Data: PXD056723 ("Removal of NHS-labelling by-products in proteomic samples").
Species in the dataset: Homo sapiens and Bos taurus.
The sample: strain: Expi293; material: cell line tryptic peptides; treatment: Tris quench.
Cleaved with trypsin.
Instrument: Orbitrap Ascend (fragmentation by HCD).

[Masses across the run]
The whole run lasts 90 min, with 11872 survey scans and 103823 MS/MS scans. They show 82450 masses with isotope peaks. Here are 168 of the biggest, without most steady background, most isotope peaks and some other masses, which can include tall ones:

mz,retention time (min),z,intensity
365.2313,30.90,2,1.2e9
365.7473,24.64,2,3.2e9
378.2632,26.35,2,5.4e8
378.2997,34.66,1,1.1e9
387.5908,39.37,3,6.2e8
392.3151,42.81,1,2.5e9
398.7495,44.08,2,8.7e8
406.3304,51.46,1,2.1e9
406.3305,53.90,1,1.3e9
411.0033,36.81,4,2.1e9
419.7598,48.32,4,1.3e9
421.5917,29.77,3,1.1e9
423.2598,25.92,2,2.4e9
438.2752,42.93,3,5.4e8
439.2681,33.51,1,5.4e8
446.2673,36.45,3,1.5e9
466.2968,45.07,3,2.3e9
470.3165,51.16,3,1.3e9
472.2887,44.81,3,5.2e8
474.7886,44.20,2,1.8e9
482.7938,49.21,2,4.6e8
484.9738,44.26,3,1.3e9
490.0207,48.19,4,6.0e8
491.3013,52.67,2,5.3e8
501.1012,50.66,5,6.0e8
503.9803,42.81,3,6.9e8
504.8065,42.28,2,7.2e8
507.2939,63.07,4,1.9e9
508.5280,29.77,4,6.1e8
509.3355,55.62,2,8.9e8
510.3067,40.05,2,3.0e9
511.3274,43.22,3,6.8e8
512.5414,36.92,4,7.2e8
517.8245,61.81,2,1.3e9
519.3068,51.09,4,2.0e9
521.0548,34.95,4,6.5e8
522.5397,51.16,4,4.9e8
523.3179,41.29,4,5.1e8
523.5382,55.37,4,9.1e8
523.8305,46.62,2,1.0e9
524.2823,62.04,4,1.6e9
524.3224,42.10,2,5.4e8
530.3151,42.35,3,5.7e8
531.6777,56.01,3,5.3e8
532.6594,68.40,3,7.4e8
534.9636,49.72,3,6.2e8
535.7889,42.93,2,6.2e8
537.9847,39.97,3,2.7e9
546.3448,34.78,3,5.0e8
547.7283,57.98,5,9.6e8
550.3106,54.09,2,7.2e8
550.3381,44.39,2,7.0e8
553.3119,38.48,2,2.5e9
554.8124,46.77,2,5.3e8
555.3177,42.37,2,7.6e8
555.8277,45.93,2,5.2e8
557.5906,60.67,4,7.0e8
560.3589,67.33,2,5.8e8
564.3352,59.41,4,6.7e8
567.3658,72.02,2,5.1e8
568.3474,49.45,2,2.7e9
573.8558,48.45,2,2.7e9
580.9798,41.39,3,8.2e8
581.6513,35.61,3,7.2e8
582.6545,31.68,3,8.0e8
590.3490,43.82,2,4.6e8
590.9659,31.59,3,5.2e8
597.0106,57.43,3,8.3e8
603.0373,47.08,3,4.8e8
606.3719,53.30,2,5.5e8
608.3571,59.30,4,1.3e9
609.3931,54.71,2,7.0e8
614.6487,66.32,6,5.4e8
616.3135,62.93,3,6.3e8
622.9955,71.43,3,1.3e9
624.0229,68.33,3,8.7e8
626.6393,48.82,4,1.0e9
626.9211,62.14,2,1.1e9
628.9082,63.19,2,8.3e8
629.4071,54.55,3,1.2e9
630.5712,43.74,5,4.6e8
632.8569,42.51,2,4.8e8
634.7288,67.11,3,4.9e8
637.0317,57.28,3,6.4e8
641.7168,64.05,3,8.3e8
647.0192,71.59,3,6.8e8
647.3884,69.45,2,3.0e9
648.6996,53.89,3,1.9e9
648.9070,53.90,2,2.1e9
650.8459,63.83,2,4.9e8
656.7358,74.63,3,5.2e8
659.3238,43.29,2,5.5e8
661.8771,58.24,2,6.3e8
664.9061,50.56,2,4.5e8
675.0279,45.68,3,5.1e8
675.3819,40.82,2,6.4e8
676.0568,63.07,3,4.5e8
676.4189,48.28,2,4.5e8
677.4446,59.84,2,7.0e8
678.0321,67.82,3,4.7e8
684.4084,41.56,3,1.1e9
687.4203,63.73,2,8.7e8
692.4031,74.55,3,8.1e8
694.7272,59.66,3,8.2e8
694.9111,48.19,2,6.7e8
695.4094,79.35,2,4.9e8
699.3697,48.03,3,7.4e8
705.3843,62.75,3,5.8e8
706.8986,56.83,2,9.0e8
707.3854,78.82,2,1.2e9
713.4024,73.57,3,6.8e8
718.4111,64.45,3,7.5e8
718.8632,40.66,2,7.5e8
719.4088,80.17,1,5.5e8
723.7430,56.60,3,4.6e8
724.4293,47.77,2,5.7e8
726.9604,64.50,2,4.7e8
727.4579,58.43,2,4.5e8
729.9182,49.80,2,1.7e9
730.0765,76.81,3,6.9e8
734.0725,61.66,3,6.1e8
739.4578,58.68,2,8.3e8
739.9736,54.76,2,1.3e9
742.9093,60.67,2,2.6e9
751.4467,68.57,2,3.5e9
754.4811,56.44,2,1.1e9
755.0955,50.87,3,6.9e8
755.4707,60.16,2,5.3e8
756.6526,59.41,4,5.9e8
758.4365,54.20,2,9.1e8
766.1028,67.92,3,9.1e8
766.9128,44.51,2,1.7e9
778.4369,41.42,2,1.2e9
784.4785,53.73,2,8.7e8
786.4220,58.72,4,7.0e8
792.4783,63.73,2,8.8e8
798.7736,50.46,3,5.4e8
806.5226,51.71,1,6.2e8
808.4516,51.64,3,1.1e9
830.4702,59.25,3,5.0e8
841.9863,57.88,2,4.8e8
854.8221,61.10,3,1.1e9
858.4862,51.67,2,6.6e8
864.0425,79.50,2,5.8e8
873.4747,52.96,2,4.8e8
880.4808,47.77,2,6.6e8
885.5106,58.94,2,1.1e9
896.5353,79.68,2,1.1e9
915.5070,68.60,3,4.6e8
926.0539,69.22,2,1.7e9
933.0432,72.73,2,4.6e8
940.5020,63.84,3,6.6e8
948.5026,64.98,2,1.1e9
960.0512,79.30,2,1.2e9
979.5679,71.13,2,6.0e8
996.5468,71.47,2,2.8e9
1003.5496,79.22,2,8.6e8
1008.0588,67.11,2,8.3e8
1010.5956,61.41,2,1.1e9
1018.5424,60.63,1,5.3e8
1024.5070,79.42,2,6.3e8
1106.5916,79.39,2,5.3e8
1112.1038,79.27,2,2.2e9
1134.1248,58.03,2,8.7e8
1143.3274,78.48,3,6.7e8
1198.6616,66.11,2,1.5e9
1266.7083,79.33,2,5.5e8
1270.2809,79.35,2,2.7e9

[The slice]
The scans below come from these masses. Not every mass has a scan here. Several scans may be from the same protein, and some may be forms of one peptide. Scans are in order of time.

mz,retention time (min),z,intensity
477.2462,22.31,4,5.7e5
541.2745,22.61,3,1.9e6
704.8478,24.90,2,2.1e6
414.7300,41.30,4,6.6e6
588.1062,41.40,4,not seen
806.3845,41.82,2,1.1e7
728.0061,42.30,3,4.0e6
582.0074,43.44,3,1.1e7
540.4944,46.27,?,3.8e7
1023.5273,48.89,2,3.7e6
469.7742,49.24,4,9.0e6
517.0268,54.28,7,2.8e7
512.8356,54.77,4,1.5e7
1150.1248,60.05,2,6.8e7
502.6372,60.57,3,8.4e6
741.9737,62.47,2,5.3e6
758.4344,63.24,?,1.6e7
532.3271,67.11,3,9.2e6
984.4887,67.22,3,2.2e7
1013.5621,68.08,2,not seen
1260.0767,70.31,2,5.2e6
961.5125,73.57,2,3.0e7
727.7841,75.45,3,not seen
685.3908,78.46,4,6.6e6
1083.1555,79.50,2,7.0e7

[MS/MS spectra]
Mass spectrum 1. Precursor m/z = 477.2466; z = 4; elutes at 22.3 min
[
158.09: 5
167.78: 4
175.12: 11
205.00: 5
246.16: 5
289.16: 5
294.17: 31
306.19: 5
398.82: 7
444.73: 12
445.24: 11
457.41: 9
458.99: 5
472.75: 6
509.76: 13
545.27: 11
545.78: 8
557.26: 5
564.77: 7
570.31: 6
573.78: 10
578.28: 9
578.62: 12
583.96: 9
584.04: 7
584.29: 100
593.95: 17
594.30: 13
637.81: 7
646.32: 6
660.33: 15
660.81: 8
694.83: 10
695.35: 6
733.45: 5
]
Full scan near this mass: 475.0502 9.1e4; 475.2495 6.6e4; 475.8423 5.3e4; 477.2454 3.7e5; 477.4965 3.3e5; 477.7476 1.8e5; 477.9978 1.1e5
Labelled peaks:
158.09: y1-NH3
175.12: y1
289.16: y3
294.17: y6 2+
444.73: y9 2+
445.24: b7 2+
472.75: precursor-H2O 4+
509.76: b8 2+
564.77: y11-H2O 2+
570.31: y6-NH3
573.78: y11 2+
637.81: y13 2+
660.33: b11 2+
694.83: y15 2+
Top hit: (+304.21)-GRGGGAEEATEAGR(+14.02)GGR, 85%

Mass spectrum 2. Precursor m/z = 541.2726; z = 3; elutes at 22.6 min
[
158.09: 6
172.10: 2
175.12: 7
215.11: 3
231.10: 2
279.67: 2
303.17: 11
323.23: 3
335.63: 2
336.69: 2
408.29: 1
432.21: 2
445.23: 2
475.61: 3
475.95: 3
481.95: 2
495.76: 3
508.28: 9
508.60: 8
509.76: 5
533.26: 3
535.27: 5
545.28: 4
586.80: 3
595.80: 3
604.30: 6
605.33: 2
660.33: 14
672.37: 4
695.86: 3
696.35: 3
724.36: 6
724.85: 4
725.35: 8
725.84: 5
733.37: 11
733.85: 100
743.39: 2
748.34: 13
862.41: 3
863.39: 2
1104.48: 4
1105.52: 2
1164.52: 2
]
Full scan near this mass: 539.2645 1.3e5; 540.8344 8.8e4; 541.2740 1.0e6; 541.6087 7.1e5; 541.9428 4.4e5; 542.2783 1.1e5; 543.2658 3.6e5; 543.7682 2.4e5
Relative to scan 1, the neutral mass is about 284.16 Da lighter. Recurring here: that scan's b7 2+, b8 2+, b11 2+ and y1.
Labelled peaks:
158.09: y1-NH3
175.12: y1
215.11: y2-NH3
279.67: b3-NH3 2+
303.17: y3
336.69: b5-NH3 2+
445.23: b7 2+
509.76: b8 2+
533.26: y5
535.27: precursor-H2O 3+
545.28: b9 2+
586.80: b10-H2O 2+
595.80: b10 2+
604.30: y6
660.33: b11 2+
672.37: b5-NH3
695.86: b12 2+
724.36: b13 2+
743.39: b6-NH3
862.41: y8
1104.48: y12
Top hit: (+304.21)-GRGGGAEEATEAGR, 99%

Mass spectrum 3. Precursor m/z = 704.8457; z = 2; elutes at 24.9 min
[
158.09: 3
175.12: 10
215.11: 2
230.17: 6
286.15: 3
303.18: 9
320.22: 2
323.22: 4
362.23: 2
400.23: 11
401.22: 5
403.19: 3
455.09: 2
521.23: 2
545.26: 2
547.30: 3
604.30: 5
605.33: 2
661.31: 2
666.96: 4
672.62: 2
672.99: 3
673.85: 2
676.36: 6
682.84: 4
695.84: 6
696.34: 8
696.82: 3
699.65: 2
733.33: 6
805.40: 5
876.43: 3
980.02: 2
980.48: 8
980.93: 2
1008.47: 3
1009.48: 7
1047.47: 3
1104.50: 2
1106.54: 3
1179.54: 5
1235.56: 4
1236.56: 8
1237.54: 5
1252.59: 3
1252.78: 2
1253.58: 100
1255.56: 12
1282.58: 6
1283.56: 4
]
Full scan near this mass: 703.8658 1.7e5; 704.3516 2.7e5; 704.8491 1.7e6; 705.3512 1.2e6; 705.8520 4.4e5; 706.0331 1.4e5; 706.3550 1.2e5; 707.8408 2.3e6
Relative to scan 2, this peptide measures about 213.12 Da lighter. Shared peaks include that scan's y1, y3 and y6.
Labelled peaks:
158.09: y1-NH3
175.12: y1
215.11: y2-NH3
286.15: y3-NH3
303.18: y3
362.23: b1
604.30: y6
676.36: b5
695.84: precursor-H2O 2+
696.34: precursor-NH3 2+
733.33: y7
805.40: b6
876.43: b7
1047.47: y11
1106.54: b9
Top hit: (+304.21)-GGGAEEATEAGR, 99%

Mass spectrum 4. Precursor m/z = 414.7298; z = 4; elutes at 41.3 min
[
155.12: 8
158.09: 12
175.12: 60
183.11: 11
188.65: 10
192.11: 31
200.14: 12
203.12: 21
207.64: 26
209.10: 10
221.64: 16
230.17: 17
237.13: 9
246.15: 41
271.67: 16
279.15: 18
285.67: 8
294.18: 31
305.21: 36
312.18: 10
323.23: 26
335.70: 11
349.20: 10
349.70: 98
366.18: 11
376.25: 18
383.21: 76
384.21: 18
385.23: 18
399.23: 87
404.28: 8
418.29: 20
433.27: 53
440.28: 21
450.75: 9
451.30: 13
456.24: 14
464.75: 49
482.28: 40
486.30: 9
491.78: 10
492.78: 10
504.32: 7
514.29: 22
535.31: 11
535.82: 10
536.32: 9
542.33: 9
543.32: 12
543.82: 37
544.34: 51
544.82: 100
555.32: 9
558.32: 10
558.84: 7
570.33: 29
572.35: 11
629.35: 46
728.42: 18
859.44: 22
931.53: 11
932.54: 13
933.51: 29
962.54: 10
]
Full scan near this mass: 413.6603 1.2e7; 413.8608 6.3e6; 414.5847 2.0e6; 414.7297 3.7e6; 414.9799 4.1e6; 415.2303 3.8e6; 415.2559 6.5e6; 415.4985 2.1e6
Labelled peaks:
158.09: y1-NH3
175.12: y1
192.11: y3 2+
209.10: int HA
237.13: int VH
246.15: y2
285.67: b3 2+
305.21: cleaved tag
349.70: b4 2+
366.18: y3-NH3
376.25: b1
383.21: y3
399.23: b5 2+
433.27: b2
456.24: b6-NH3 2+
464.75: b6 2+
482.28: y4
514.29: b7 2+
542.33: a3
570.33: b3
629.35: y5
728.42: y6
859.44: y7
Top hit: (+304.21)-AGHQVMVFVHAR, 99%

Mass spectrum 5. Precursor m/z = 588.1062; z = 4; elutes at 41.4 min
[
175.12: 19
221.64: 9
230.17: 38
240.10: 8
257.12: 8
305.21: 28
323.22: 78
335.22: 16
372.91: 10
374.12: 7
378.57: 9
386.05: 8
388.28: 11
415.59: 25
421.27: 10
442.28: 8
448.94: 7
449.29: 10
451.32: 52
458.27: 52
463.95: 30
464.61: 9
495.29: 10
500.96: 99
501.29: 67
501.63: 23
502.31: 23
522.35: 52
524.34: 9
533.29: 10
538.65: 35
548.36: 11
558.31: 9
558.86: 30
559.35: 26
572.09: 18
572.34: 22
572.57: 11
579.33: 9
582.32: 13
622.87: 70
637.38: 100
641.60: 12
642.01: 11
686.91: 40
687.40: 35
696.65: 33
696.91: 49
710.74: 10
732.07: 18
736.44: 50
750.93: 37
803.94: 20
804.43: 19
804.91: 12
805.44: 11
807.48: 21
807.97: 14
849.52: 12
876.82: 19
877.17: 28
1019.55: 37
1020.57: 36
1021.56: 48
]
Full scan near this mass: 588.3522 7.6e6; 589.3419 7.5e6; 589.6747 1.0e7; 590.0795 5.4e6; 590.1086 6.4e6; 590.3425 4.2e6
Labelled peaks:
221.64: b1 2+
305.21: cleaved tag
372.91: b4 3+
415.59: b5 3+
451.32: y1
458.27: b6 3+
500.96: b7 3+
502.31: b3 2+
522.35: y2
538.65: b8 3+
558.86: b4 2+
622.87: b5 2+
637.38: y3
686.91: b6 2+
736.44: y4
750.93: b7 2+
807.48: b8 2+
849.52: y5
Top hit: (+304.21)-HK(+304.21)ELQQQLVDAK(+304.21), 90%

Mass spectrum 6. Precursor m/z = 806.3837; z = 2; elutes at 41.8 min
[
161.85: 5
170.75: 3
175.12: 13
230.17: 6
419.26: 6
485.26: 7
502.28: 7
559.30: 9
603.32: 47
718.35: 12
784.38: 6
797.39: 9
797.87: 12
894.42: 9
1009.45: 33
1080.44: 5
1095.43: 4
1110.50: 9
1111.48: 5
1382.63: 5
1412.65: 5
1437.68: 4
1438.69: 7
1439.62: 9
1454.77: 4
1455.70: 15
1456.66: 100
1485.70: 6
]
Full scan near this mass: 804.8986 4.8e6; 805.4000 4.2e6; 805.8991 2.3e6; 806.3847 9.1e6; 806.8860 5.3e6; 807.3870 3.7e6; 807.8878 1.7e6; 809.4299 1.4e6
Labelled peaks:
175.12: y1
419.26: b1
485.26: y4-NH3
502.28: y4
603.32: y5
718.35: y6
797.39: precursor-H2O 2+
797.87: precursor-NH3 2+
894.42: b5
1009.45: b6
1080.44: y9
1110.50: b7
1437.68: b10
1438.69: b10 isotope
Top hit: (+304.21)-NLC(+57.02)SDDTPMVR, 99%

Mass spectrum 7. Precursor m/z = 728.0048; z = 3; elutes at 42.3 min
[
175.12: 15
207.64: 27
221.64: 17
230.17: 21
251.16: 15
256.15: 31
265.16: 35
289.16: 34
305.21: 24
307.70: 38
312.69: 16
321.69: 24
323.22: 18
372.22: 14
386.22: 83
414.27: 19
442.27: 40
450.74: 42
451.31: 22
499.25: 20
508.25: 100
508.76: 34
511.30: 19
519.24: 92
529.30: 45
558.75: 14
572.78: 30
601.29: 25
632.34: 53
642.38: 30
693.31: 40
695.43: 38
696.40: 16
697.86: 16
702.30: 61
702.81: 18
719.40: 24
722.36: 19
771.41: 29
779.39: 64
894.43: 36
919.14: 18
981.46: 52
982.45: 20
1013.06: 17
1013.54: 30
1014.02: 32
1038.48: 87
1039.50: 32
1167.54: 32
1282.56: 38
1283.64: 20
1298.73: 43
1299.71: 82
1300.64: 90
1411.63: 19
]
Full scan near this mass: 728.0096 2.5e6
Labelled peaks:
175.12: y1
221.64: b1 2+
256.15: b2-H2O 2+
265.16: b2 2+
289.16: y2
312.69: b3-H2O 2+
321.69: b3 2+
386.22: b4 2+
414.27: a1
442.27: b1
450.74: b5 2+
499.25: b6-H2O 2+
508.25: b6 2+
511.30: b2-H2O
519.24: y4
529.30: b2
572.78: b7 2+
601.29: b8 2+
632.34: y5
642.38: b3
693.31: b10-H2O 2+
702.30: b10 2+
779.39: y6
894.43: y7
981.46: y8
1038.48: y9
1167.54: y10
1282.56: y11
Top hit: (+304.21)-HSLEEDEGSDFITENR, 99%

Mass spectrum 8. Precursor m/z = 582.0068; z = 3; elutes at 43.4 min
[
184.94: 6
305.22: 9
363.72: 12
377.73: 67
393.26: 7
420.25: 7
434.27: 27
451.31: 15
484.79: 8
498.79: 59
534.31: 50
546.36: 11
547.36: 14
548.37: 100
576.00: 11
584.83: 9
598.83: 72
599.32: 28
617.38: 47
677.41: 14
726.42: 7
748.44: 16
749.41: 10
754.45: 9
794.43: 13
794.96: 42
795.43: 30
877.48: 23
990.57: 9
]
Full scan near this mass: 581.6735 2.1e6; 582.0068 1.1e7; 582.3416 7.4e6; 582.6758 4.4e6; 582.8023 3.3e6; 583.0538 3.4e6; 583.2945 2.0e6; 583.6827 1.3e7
Labelled peaks:
377.73: b5 2+
434.27: b6 2+
451.31: y1
498.79: b7 2+
534.31: b8 2+
546.36: b3
548.37: y2
576.00: precursor-H2O 3+
598.83: b9 2+
617.38: b4
677.41: y3
748.44: y4
754.45: b5
877.48: y5
990.57: y6
Top hit: (+304.21)-ALGAHLEAEPK(+304.21), 99%

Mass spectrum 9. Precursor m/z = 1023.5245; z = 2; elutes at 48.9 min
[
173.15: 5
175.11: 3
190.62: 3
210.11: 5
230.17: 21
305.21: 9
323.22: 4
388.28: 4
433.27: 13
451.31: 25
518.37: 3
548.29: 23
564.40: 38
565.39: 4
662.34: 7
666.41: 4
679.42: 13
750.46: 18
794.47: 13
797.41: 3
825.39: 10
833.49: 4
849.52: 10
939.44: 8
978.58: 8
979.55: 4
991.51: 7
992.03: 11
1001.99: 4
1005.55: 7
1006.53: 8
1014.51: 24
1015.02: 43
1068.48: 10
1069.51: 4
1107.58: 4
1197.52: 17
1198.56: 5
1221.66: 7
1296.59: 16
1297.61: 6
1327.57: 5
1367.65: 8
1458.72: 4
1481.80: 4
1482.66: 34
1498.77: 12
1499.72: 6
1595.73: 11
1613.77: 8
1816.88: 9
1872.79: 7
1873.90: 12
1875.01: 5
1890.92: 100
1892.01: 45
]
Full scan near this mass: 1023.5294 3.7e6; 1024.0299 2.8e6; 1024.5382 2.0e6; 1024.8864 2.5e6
Labelled peaks:
305.21: cleaved tag
433.27: b1
451.31: y1
548.29: b2
564.40: y2
662.34: b3
679.42: y3
750.46: y4
797.41: a4
825.39: b4
849.52: y5
939.44: b5
978.58: y6
1014.51: precursor-H2O 2+
1015.02: precursor-NH3 2+
1068.48: b6
1197.52: b7
1221.66: y8
1296.59: b8
1367.65: b9
1482.66: b10
1498.77: y10
1595.73: b11
1613.77: y11
Top hit: (+304.21)-QDNYNEEVADLK(+304.21), 99%

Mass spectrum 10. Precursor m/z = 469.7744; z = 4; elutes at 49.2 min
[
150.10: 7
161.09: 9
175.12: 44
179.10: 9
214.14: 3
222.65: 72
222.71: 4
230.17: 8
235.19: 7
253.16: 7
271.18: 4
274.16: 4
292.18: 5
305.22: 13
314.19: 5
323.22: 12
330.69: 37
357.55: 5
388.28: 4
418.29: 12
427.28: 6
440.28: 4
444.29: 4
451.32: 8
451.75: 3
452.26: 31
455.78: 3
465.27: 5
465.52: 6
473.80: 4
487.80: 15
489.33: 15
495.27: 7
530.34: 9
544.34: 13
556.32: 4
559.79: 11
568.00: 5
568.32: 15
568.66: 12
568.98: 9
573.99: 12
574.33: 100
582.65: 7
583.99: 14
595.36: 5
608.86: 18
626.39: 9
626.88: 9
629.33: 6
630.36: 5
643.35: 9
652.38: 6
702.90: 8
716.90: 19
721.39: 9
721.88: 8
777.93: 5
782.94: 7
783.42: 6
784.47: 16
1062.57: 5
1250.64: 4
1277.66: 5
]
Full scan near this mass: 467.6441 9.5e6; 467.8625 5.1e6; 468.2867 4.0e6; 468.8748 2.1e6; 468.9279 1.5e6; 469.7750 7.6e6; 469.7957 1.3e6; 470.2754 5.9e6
Labelled peaks:
175.12: y1
214.14: y3-NH3 2+
222.65: y3 2+
314.19: y2-NH3
330.69: y5 2+
418.29: b1
427.28: y3-NH3
444.29: b5 2+
451.75: y7 2+
465.27: precursor-H2O 4+
465.52: precursor-NH3 4+
487.80: b6 2+
489.33: b2
495.27: y8 2+
544.34: b7 2+
556.32: y4-NH3
559.79: y9 2+
568.00: b12 3+
608.86: b8 2+
629.33: y10-NH3 2+
643.35: y5-NH3
652.38: b9 2+
716.90: b10 2+
721.39: y12-NH3 2+
Top hit: (+304.21)-LAIRESIESEIRR, 99%

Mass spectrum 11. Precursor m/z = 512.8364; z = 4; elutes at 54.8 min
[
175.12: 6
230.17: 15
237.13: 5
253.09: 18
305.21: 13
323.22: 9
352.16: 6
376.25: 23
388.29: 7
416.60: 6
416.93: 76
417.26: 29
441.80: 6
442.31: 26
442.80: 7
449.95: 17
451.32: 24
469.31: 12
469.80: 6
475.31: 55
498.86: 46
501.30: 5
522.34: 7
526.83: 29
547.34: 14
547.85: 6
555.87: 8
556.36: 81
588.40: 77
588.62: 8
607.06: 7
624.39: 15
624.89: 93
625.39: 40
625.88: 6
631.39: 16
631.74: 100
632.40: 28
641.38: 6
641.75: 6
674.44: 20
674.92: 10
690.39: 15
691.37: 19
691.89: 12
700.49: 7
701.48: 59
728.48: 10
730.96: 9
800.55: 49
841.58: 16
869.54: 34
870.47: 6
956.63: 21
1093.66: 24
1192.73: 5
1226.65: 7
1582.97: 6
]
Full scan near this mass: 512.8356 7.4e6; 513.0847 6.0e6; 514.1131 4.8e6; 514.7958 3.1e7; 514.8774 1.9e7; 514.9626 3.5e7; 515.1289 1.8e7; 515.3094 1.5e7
Labelled peaks:
237.13: int VH
253.09: int HD
305.21: cleaved tag
352.16: int VHD
376.25: b1
416.93: y5 3+
442.31: y2 2+
449.95: y6 3+
451.32: y1
469.31: b6 2+
475.31: b2
498.86: y3 2+
526.83: b7 2+
547.85: y4-NH3 2+
556.36: y4 2+
588.40: b3
624.89: y5 2+
674.44: y6 2+
701.48: b4
730.96: y7 2+
800.55: b5
Top hit: (+304.21)-AVILVHDIK(+304.21)K(+304.21), 99%

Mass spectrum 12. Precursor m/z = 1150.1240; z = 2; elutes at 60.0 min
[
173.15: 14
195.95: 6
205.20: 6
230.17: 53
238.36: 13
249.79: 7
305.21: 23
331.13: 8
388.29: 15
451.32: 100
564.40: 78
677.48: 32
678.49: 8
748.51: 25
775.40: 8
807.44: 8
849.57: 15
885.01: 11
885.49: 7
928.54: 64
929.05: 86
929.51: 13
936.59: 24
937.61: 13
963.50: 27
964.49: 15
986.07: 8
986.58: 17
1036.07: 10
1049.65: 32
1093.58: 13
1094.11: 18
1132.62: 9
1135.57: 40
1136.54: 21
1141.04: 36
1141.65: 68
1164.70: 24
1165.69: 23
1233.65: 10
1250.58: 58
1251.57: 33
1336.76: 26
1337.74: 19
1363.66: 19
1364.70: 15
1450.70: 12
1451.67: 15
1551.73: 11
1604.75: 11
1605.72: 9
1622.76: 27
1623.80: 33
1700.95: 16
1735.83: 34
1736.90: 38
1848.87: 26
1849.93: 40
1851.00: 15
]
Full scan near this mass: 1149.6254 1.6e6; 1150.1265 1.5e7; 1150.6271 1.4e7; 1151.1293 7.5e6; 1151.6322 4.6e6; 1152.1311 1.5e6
Labelled peaks:
305.21: cleaved tag
451.32: y1
564.40: y2
677.48: y3
748.51: y4
849.57: y5
928.54: y12 2+
929.05: y12 2+ isotope
936.59: y6
963.50: b7
986.07: y13 2+
986.58: y13 2+ isotope
1093.58: y16 2+
1135.57: b9
1164.70: y8
1250.58: b10
1336.76: y10
1363.66: b11
1450.70: b12
1551.73: b13
1604.75: b14-H2O
1605.72: b14-NH3
1622.76: b14
1735.83: b15
Top hit: (+42.01)-ASGADSK(+304.21)GDDLSTAILK(+304.21), 99%

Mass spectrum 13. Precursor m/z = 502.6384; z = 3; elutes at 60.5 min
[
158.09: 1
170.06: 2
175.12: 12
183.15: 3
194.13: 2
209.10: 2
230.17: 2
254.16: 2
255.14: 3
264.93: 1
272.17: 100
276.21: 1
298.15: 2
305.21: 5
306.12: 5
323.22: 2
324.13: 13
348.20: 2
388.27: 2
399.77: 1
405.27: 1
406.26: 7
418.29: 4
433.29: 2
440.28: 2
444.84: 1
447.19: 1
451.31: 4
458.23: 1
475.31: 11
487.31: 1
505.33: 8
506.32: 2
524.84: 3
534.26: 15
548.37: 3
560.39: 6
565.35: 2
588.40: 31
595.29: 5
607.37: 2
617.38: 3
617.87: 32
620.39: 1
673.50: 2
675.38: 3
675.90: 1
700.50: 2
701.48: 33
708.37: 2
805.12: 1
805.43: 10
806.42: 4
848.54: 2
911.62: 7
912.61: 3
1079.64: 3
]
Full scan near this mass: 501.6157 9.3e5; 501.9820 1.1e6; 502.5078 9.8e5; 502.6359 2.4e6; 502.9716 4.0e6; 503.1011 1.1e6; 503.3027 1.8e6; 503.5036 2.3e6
Labelled peaks:
158.09: y1-NH3
175.12: y1
209.10: int HA
254.16: y2-H2O
255.14: y2-NH3
272.17: y2
298.15: y5 2+
305.21: cleaved tag
324.13: int HAD
348.20: int PIH
418.29: b1
458.23: y4
475.31: b2
524.84: b7 2+
534.26: int PIHAD
588.40: b3
595.29: y5
617.87: b9 2+
701.48: b4
708.37: y6
805.43: y7
911.62: b6
Top hit: (+304.21)-LGLIPIHADPR, 99%

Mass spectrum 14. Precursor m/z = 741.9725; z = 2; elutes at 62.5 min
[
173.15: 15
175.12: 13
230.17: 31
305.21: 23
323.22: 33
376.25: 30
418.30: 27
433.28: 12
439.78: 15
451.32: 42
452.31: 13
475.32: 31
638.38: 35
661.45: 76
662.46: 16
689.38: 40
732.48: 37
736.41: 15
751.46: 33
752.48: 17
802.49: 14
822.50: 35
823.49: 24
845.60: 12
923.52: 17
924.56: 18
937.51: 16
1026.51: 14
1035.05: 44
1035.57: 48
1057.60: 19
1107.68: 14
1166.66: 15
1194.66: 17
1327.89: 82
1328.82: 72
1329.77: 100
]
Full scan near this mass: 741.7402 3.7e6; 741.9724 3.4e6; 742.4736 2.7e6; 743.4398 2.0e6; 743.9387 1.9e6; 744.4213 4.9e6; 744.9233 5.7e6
Labelled peaks:
305.21: cleaved tag
376.25: b1
451.32: y1
475.32: b2
638.38: b3
661.45: y3
732.48: y4
751.46: b4
822.50: b5
1107.68: y7
Top hit: (+304.21)-AVYIAPLK(+304.21), 85%

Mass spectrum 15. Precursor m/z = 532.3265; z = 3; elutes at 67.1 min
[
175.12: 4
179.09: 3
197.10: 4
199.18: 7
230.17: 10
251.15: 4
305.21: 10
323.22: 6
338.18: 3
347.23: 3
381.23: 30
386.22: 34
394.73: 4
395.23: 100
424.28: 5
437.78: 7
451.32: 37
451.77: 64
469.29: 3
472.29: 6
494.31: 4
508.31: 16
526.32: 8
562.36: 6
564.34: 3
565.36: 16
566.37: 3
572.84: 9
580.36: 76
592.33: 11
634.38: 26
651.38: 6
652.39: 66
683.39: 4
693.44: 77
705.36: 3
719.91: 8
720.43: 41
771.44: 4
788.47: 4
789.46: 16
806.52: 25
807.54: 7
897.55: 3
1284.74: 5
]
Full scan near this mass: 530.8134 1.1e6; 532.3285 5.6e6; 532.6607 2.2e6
Labelled peaks:
251.15: int HL
305.21: cleaved tag
338.18: int LSH
347.23: y3 2+
386.22: b4-H2O 2+
395.23: b4 2+
424.28: a1
451.32: y1
451.77: b5 2+
472.29: y5 2+
508.31: b6 2+
526.32: precursor-H2O 3+
565.36: b2
572.84: b7 2+
580.36: y2
634.38: b3-H2O
652.39: b3
693.44: y3
771.44: b4-H2O
789.46: b4
806.52: y4
Top hit: (+304.21)-FLSHLIEK(+304.21), 99%

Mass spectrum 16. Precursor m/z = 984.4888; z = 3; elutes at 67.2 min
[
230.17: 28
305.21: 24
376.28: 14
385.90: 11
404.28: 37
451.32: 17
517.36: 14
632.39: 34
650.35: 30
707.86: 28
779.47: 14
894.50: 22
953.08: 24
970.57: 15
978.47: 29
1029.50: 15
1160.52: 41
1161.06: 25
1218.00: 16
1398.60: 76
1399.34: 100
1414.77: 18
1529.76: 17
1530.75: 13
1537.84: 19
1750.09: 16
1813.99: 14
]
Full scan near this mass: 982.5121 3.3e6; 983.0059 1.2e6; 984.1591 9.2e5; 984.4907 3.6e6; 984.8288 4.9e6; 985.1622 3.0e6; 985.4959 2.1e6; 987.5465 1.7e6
Labelled peaks:
305.21: cleaved tag
376.28: a1
404.28: b1
451.32: y1
517.36: b2
632.39: b3
650.35: y8 2+
707.86: y9 2+
779.47: b4
894.50: b5
970.57: y5
1029.50: y15 2+
1529.76: y10
Top hit: (+304.21)-VIDFDENTALDDAEEESFRK(+304.21), 99%

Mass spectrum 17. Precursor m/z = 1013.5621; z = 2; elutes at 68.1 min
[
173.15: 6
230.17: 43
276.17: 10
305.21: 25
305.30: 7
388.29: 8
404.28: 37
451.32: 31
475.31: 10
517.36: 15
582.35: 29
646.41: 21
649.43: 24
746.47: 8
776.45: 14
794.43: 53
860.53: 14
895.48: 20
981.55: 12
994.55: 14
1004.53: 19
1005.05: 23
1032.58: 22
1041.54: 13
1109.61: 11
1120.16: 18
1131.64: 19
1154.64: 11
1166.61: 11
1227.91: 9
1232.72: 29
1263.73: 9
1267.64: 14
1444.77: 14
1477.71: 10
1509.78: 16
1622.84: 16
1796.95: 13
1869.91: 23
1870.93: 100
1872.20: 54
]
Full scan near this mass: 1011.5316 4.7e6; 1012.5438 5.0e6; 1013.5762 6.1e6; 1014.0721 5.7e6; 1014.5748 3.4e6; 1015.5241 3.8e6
Labelled peaks:
305.21: cleaved tag
404.28: b1
451.32: y1
517.36: b2
582.35: y2
646.41: b3
794.43: y4
860.53: b5
895.48: y5
994.55: y6
1005.05: precursor-NH3 2+
1032.58: b7
1131.64: b8
1166.61: y8
1232.72: b9
1267.64: y9
1444.77: b11
1509.78: y11
1622.84: y12
Top hit: (+304.21)-VIELTGDVTPDMK(+304.21), 99%

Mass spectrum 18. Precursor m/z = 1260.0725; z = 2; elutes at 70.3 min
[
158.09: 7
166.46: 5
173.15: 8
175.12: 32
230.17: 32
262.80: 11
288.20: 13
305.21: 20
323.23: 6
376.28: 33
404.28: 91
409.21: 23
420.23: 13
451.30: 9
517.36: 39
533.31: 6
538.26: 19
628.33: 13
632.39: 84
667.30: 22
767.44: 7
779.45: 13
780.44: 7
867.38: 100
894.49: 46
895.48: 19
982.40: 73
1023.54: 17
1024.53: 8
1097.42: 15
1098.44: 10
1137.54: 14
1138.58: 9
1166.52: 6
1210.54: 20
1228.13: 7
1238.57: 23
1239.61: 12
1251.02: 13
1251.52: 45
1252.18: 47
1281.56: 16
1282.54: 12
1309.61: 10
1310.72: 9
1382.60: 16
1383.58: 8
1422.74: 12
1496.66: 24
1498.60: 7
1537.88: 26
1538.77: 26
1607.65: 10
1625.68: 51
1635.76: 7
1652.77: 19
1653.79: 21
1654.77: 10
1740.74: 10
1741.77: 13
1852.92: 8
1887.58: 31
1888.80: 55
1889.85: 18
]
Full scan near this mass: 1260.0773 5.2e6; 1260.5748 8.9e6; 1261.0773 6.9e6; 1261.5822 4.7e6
Compared with scan 16, the neutral mass is about 432.31 Da lighter. Shared peaks include that scan's b1, b2, b3, b4 and b5. Moved by the same mass: scan 16's y5 to 538.26 (y4 here).
Labelled peaks:
158.09: y1-NH3
175.12: y1
305.21: cleaved tag
376.28: a1
404.28: b1
517.36: b2
538.26: y4
632.39: b3
667.30: y5
779.45: b4
867.38: y7
894.49: b5
982.40: y8
1023.54: b6
1097.42: y9
1210.54: y10
1281.56: y11
1382.60: y12
1422.74: b10
1496.66: y13
1625.68: y14
1635.76: b12-NH3
1652.77: b12
1740.74: y15
Top hit: (+304.21)-VIDFDENTALDDAEEESFR, 99%

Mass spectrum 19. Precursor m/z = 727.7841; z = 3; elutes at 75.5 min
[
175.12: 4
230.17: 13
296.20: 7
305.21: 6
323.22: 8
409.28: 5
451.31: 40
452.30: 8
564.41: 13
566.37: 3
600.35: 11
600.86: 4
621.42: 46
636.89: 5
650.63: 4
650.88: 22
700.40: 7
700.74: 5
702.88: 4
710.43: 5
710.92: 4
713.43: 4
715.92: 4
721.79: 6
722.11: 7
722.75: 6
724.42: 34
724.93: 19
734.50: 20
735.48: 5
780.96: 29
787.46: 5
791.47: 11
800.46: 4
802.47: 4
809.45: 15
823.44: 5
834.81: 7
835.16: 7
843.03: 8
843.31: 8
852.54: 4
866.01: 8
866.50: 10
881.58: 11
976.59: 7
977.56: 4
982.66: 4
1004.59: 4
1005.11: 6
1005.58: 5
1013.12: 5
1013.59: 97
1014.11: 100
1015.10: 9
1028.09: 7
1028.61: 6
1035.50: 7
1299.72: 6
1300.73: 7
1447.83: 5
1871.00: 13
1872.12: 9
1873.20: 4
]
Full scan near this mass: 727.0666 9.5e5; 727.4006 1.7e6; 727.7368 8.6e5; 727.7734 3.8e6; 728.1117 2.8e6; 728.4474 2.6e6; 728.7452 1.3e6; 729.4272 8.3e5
Labelled peaks:
305.21: cleaved tag
451.31: y1
564.41: y2
600.35: b8 2+
621.42: y3
650.88: b9 2+
721.79: precursor-H2O 3+
722.11: precursor-NH3 3+
724.42: b10 2+
734.50: y4
780.96: b11 2+
787.46: b4-NH3
800.46: b12-H2O 2+
866.01: b13 2+
866.50: b13 2+ isotope
881.58: y5
1300.73: b9
1447.83: b10
Top hit: (+304.21)-FRPVPLGQTFLGIK(+304.21), 90%

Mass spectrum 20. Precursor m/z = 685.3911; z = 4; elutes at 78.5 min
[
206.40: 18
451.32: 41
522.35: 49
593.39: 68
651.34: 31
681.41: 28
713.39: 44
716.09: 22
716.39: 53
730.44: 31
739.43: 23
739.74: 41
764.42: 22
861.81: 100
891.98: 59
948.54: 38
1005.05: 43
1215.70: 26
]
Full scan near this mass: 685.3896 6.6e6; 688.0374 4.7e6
Labelled peaks:
451.32: y1
522.35: y2
593.39: y3
651.34: b3
739.74: b14 3+
764.42: b4
891.98: b10 2+
Top hit: (+304.21)-MQSINEDLK(+304.21)DILHAAK(+304.21), 99%

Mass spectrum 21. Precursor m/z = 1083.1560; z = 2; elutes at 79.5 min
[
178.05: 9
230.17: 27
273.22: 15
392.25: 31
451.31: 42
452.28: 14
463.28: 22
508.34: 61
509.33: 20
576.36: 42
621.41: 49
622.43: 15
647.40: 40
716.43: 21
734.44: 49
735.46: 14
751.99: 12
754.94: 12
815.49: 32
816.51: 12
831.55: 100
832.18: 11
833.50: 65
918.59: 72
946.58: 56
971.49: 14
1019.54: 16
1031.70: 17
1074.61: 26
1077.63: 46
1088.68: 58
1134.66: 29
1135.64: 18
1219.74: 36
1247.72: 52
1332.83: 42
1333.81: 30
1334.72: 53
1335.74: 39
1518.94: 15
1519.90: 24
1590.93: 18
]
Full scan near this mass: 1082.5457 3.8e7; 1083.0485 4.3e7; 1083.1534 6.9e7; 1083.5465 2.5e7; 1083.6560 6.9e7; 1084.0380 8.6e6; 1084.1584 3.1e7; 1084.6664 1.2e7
Labelled peaks:
392.25: b1
451.31: y1
463.28: b2
508.34: y2
576.36: b3
621.41: y3
647.40: b4
716.43: b5-H2O
734.44: b5
815.49: b6-H2O
831.55: y5
833.50: b6
918.59: y6
946.58: b7
1077.63: b8
1088.68: y8
1134.66: b9
1219.74: y9
1247.72: b10
1332.83: y10
1518.94: y12
Top hit: (+304.21)-SALASVIMGLSPILGK(+304.21), 99%

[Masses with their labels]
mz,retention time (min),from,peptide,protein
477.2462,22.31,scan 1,(+304.21)-GRGGGAEEATEAGR(+14.02)GGR,TXLNG
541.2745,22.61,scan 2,(+304.21)-GRGGGAEEATEAGR,TXLNG
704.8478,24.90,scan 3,(+304.21)-GGGAEEATEAGR,TXLNG
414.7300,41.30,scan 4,(+304.21)-AGHQVMVFVHAR,ASCC3
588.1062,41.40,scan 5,(+304.21)-HK(+304.21)ELQQQLVDAK(+304.21),TXLNG
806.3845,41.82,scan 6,(+304.21)-NLC(+57.02)SDDTPMVR,PPP2R1A
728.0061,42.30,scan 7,(+304.21)-HSLEEDEGSDFITENR,TXLNG
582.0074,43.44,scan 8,(+304.21)-ALGAHLEAEPK(+304.21),TXLNG
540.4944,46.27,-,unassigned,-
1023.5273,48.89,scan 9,(+304.21)-QDNYNEEVADLK(+304.21),ASCC3
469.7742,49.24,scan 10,(+304.21)-LAIRESIESEIRR,VCP
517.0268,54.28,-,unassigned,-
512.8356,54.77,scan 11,(+304.21)-AVILVHDIK(+304.21)K(+304.21),ASCC3
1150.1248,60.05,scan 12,(+42.01)-ASGADSK(+304.21)GDDLSTAILK(+304.21),VCP
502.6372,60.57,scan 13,(+304.21)-LGLIPIHADPR,POLR1C
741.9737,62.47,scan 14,(+304.21)-AVYIAPLK(+304.21),ASCC3
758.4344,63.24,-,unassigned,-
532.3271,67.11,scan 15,(+304.21)-FLSHLIEK(+304.21),ASCC3
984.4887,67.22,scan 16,(+304.21)-VIDFDENTALDDAEEESFRK(+304.21),RCN2
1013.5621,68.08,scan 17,(+304.21)-VIELTGDVTPDMK(+304.21),ASCC3
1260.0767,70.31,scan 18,(+304.21)-VIDFDENTALDDAEEESFR,RCN2
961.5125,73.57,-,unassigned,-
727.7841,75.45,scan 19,(+304.21)-FRPVPLGQTFLGIK(+304.21),ASCC3
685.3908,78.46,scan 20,(+304.21)-MQSINEDLK(+304.21)DILHAAK(+304.21),ASCC3
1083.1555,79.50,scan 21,(+304.21)-SALASVIMGLSPILGK(+304.21),PPP2R1A

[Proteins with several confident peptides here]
- Scans 1, 2, 3, 5, 7 and 8: 6 peptides of Gamma-taxilin (TXLNG, Q9NUQ3). These scans cover residues 11-27, 78-93, 296-307 and 496-506 of its 528 residues.
- Scans 4, 9, 11, 14, 15, 17, 19 and 20: 8 peptides of Activating signal cointegrator 1 complex subunit 3 (ASCC3, Q8N3C0). These scans cover residues 19-30, 63-78, 676-689, 714-725, 1375-1382, 1404-1416, 1701-1710 and 1783-1790 of its 2202 residues.
- Scans 6 and 21: 2 peptides of Serine/threonine-protein phosphatase 2A 65 kDa regulatory subunit A alpha isoform (PPP2R1A, P30153). These scans cover residues 172-182 and 343-358 of its 589 residues.
- Scans 10 and 12: 2 peptides of Transitional endoplasmic reticulum ATPase (VCP, P55072). These scans cover residues 2-18 and 697-709 of its 806 residues.
- Scans 16 and 18: 2 peptides of Reticulocalbin-2 (RCN2, Q14257). These scans cover residues 130-149 of its 317 residues.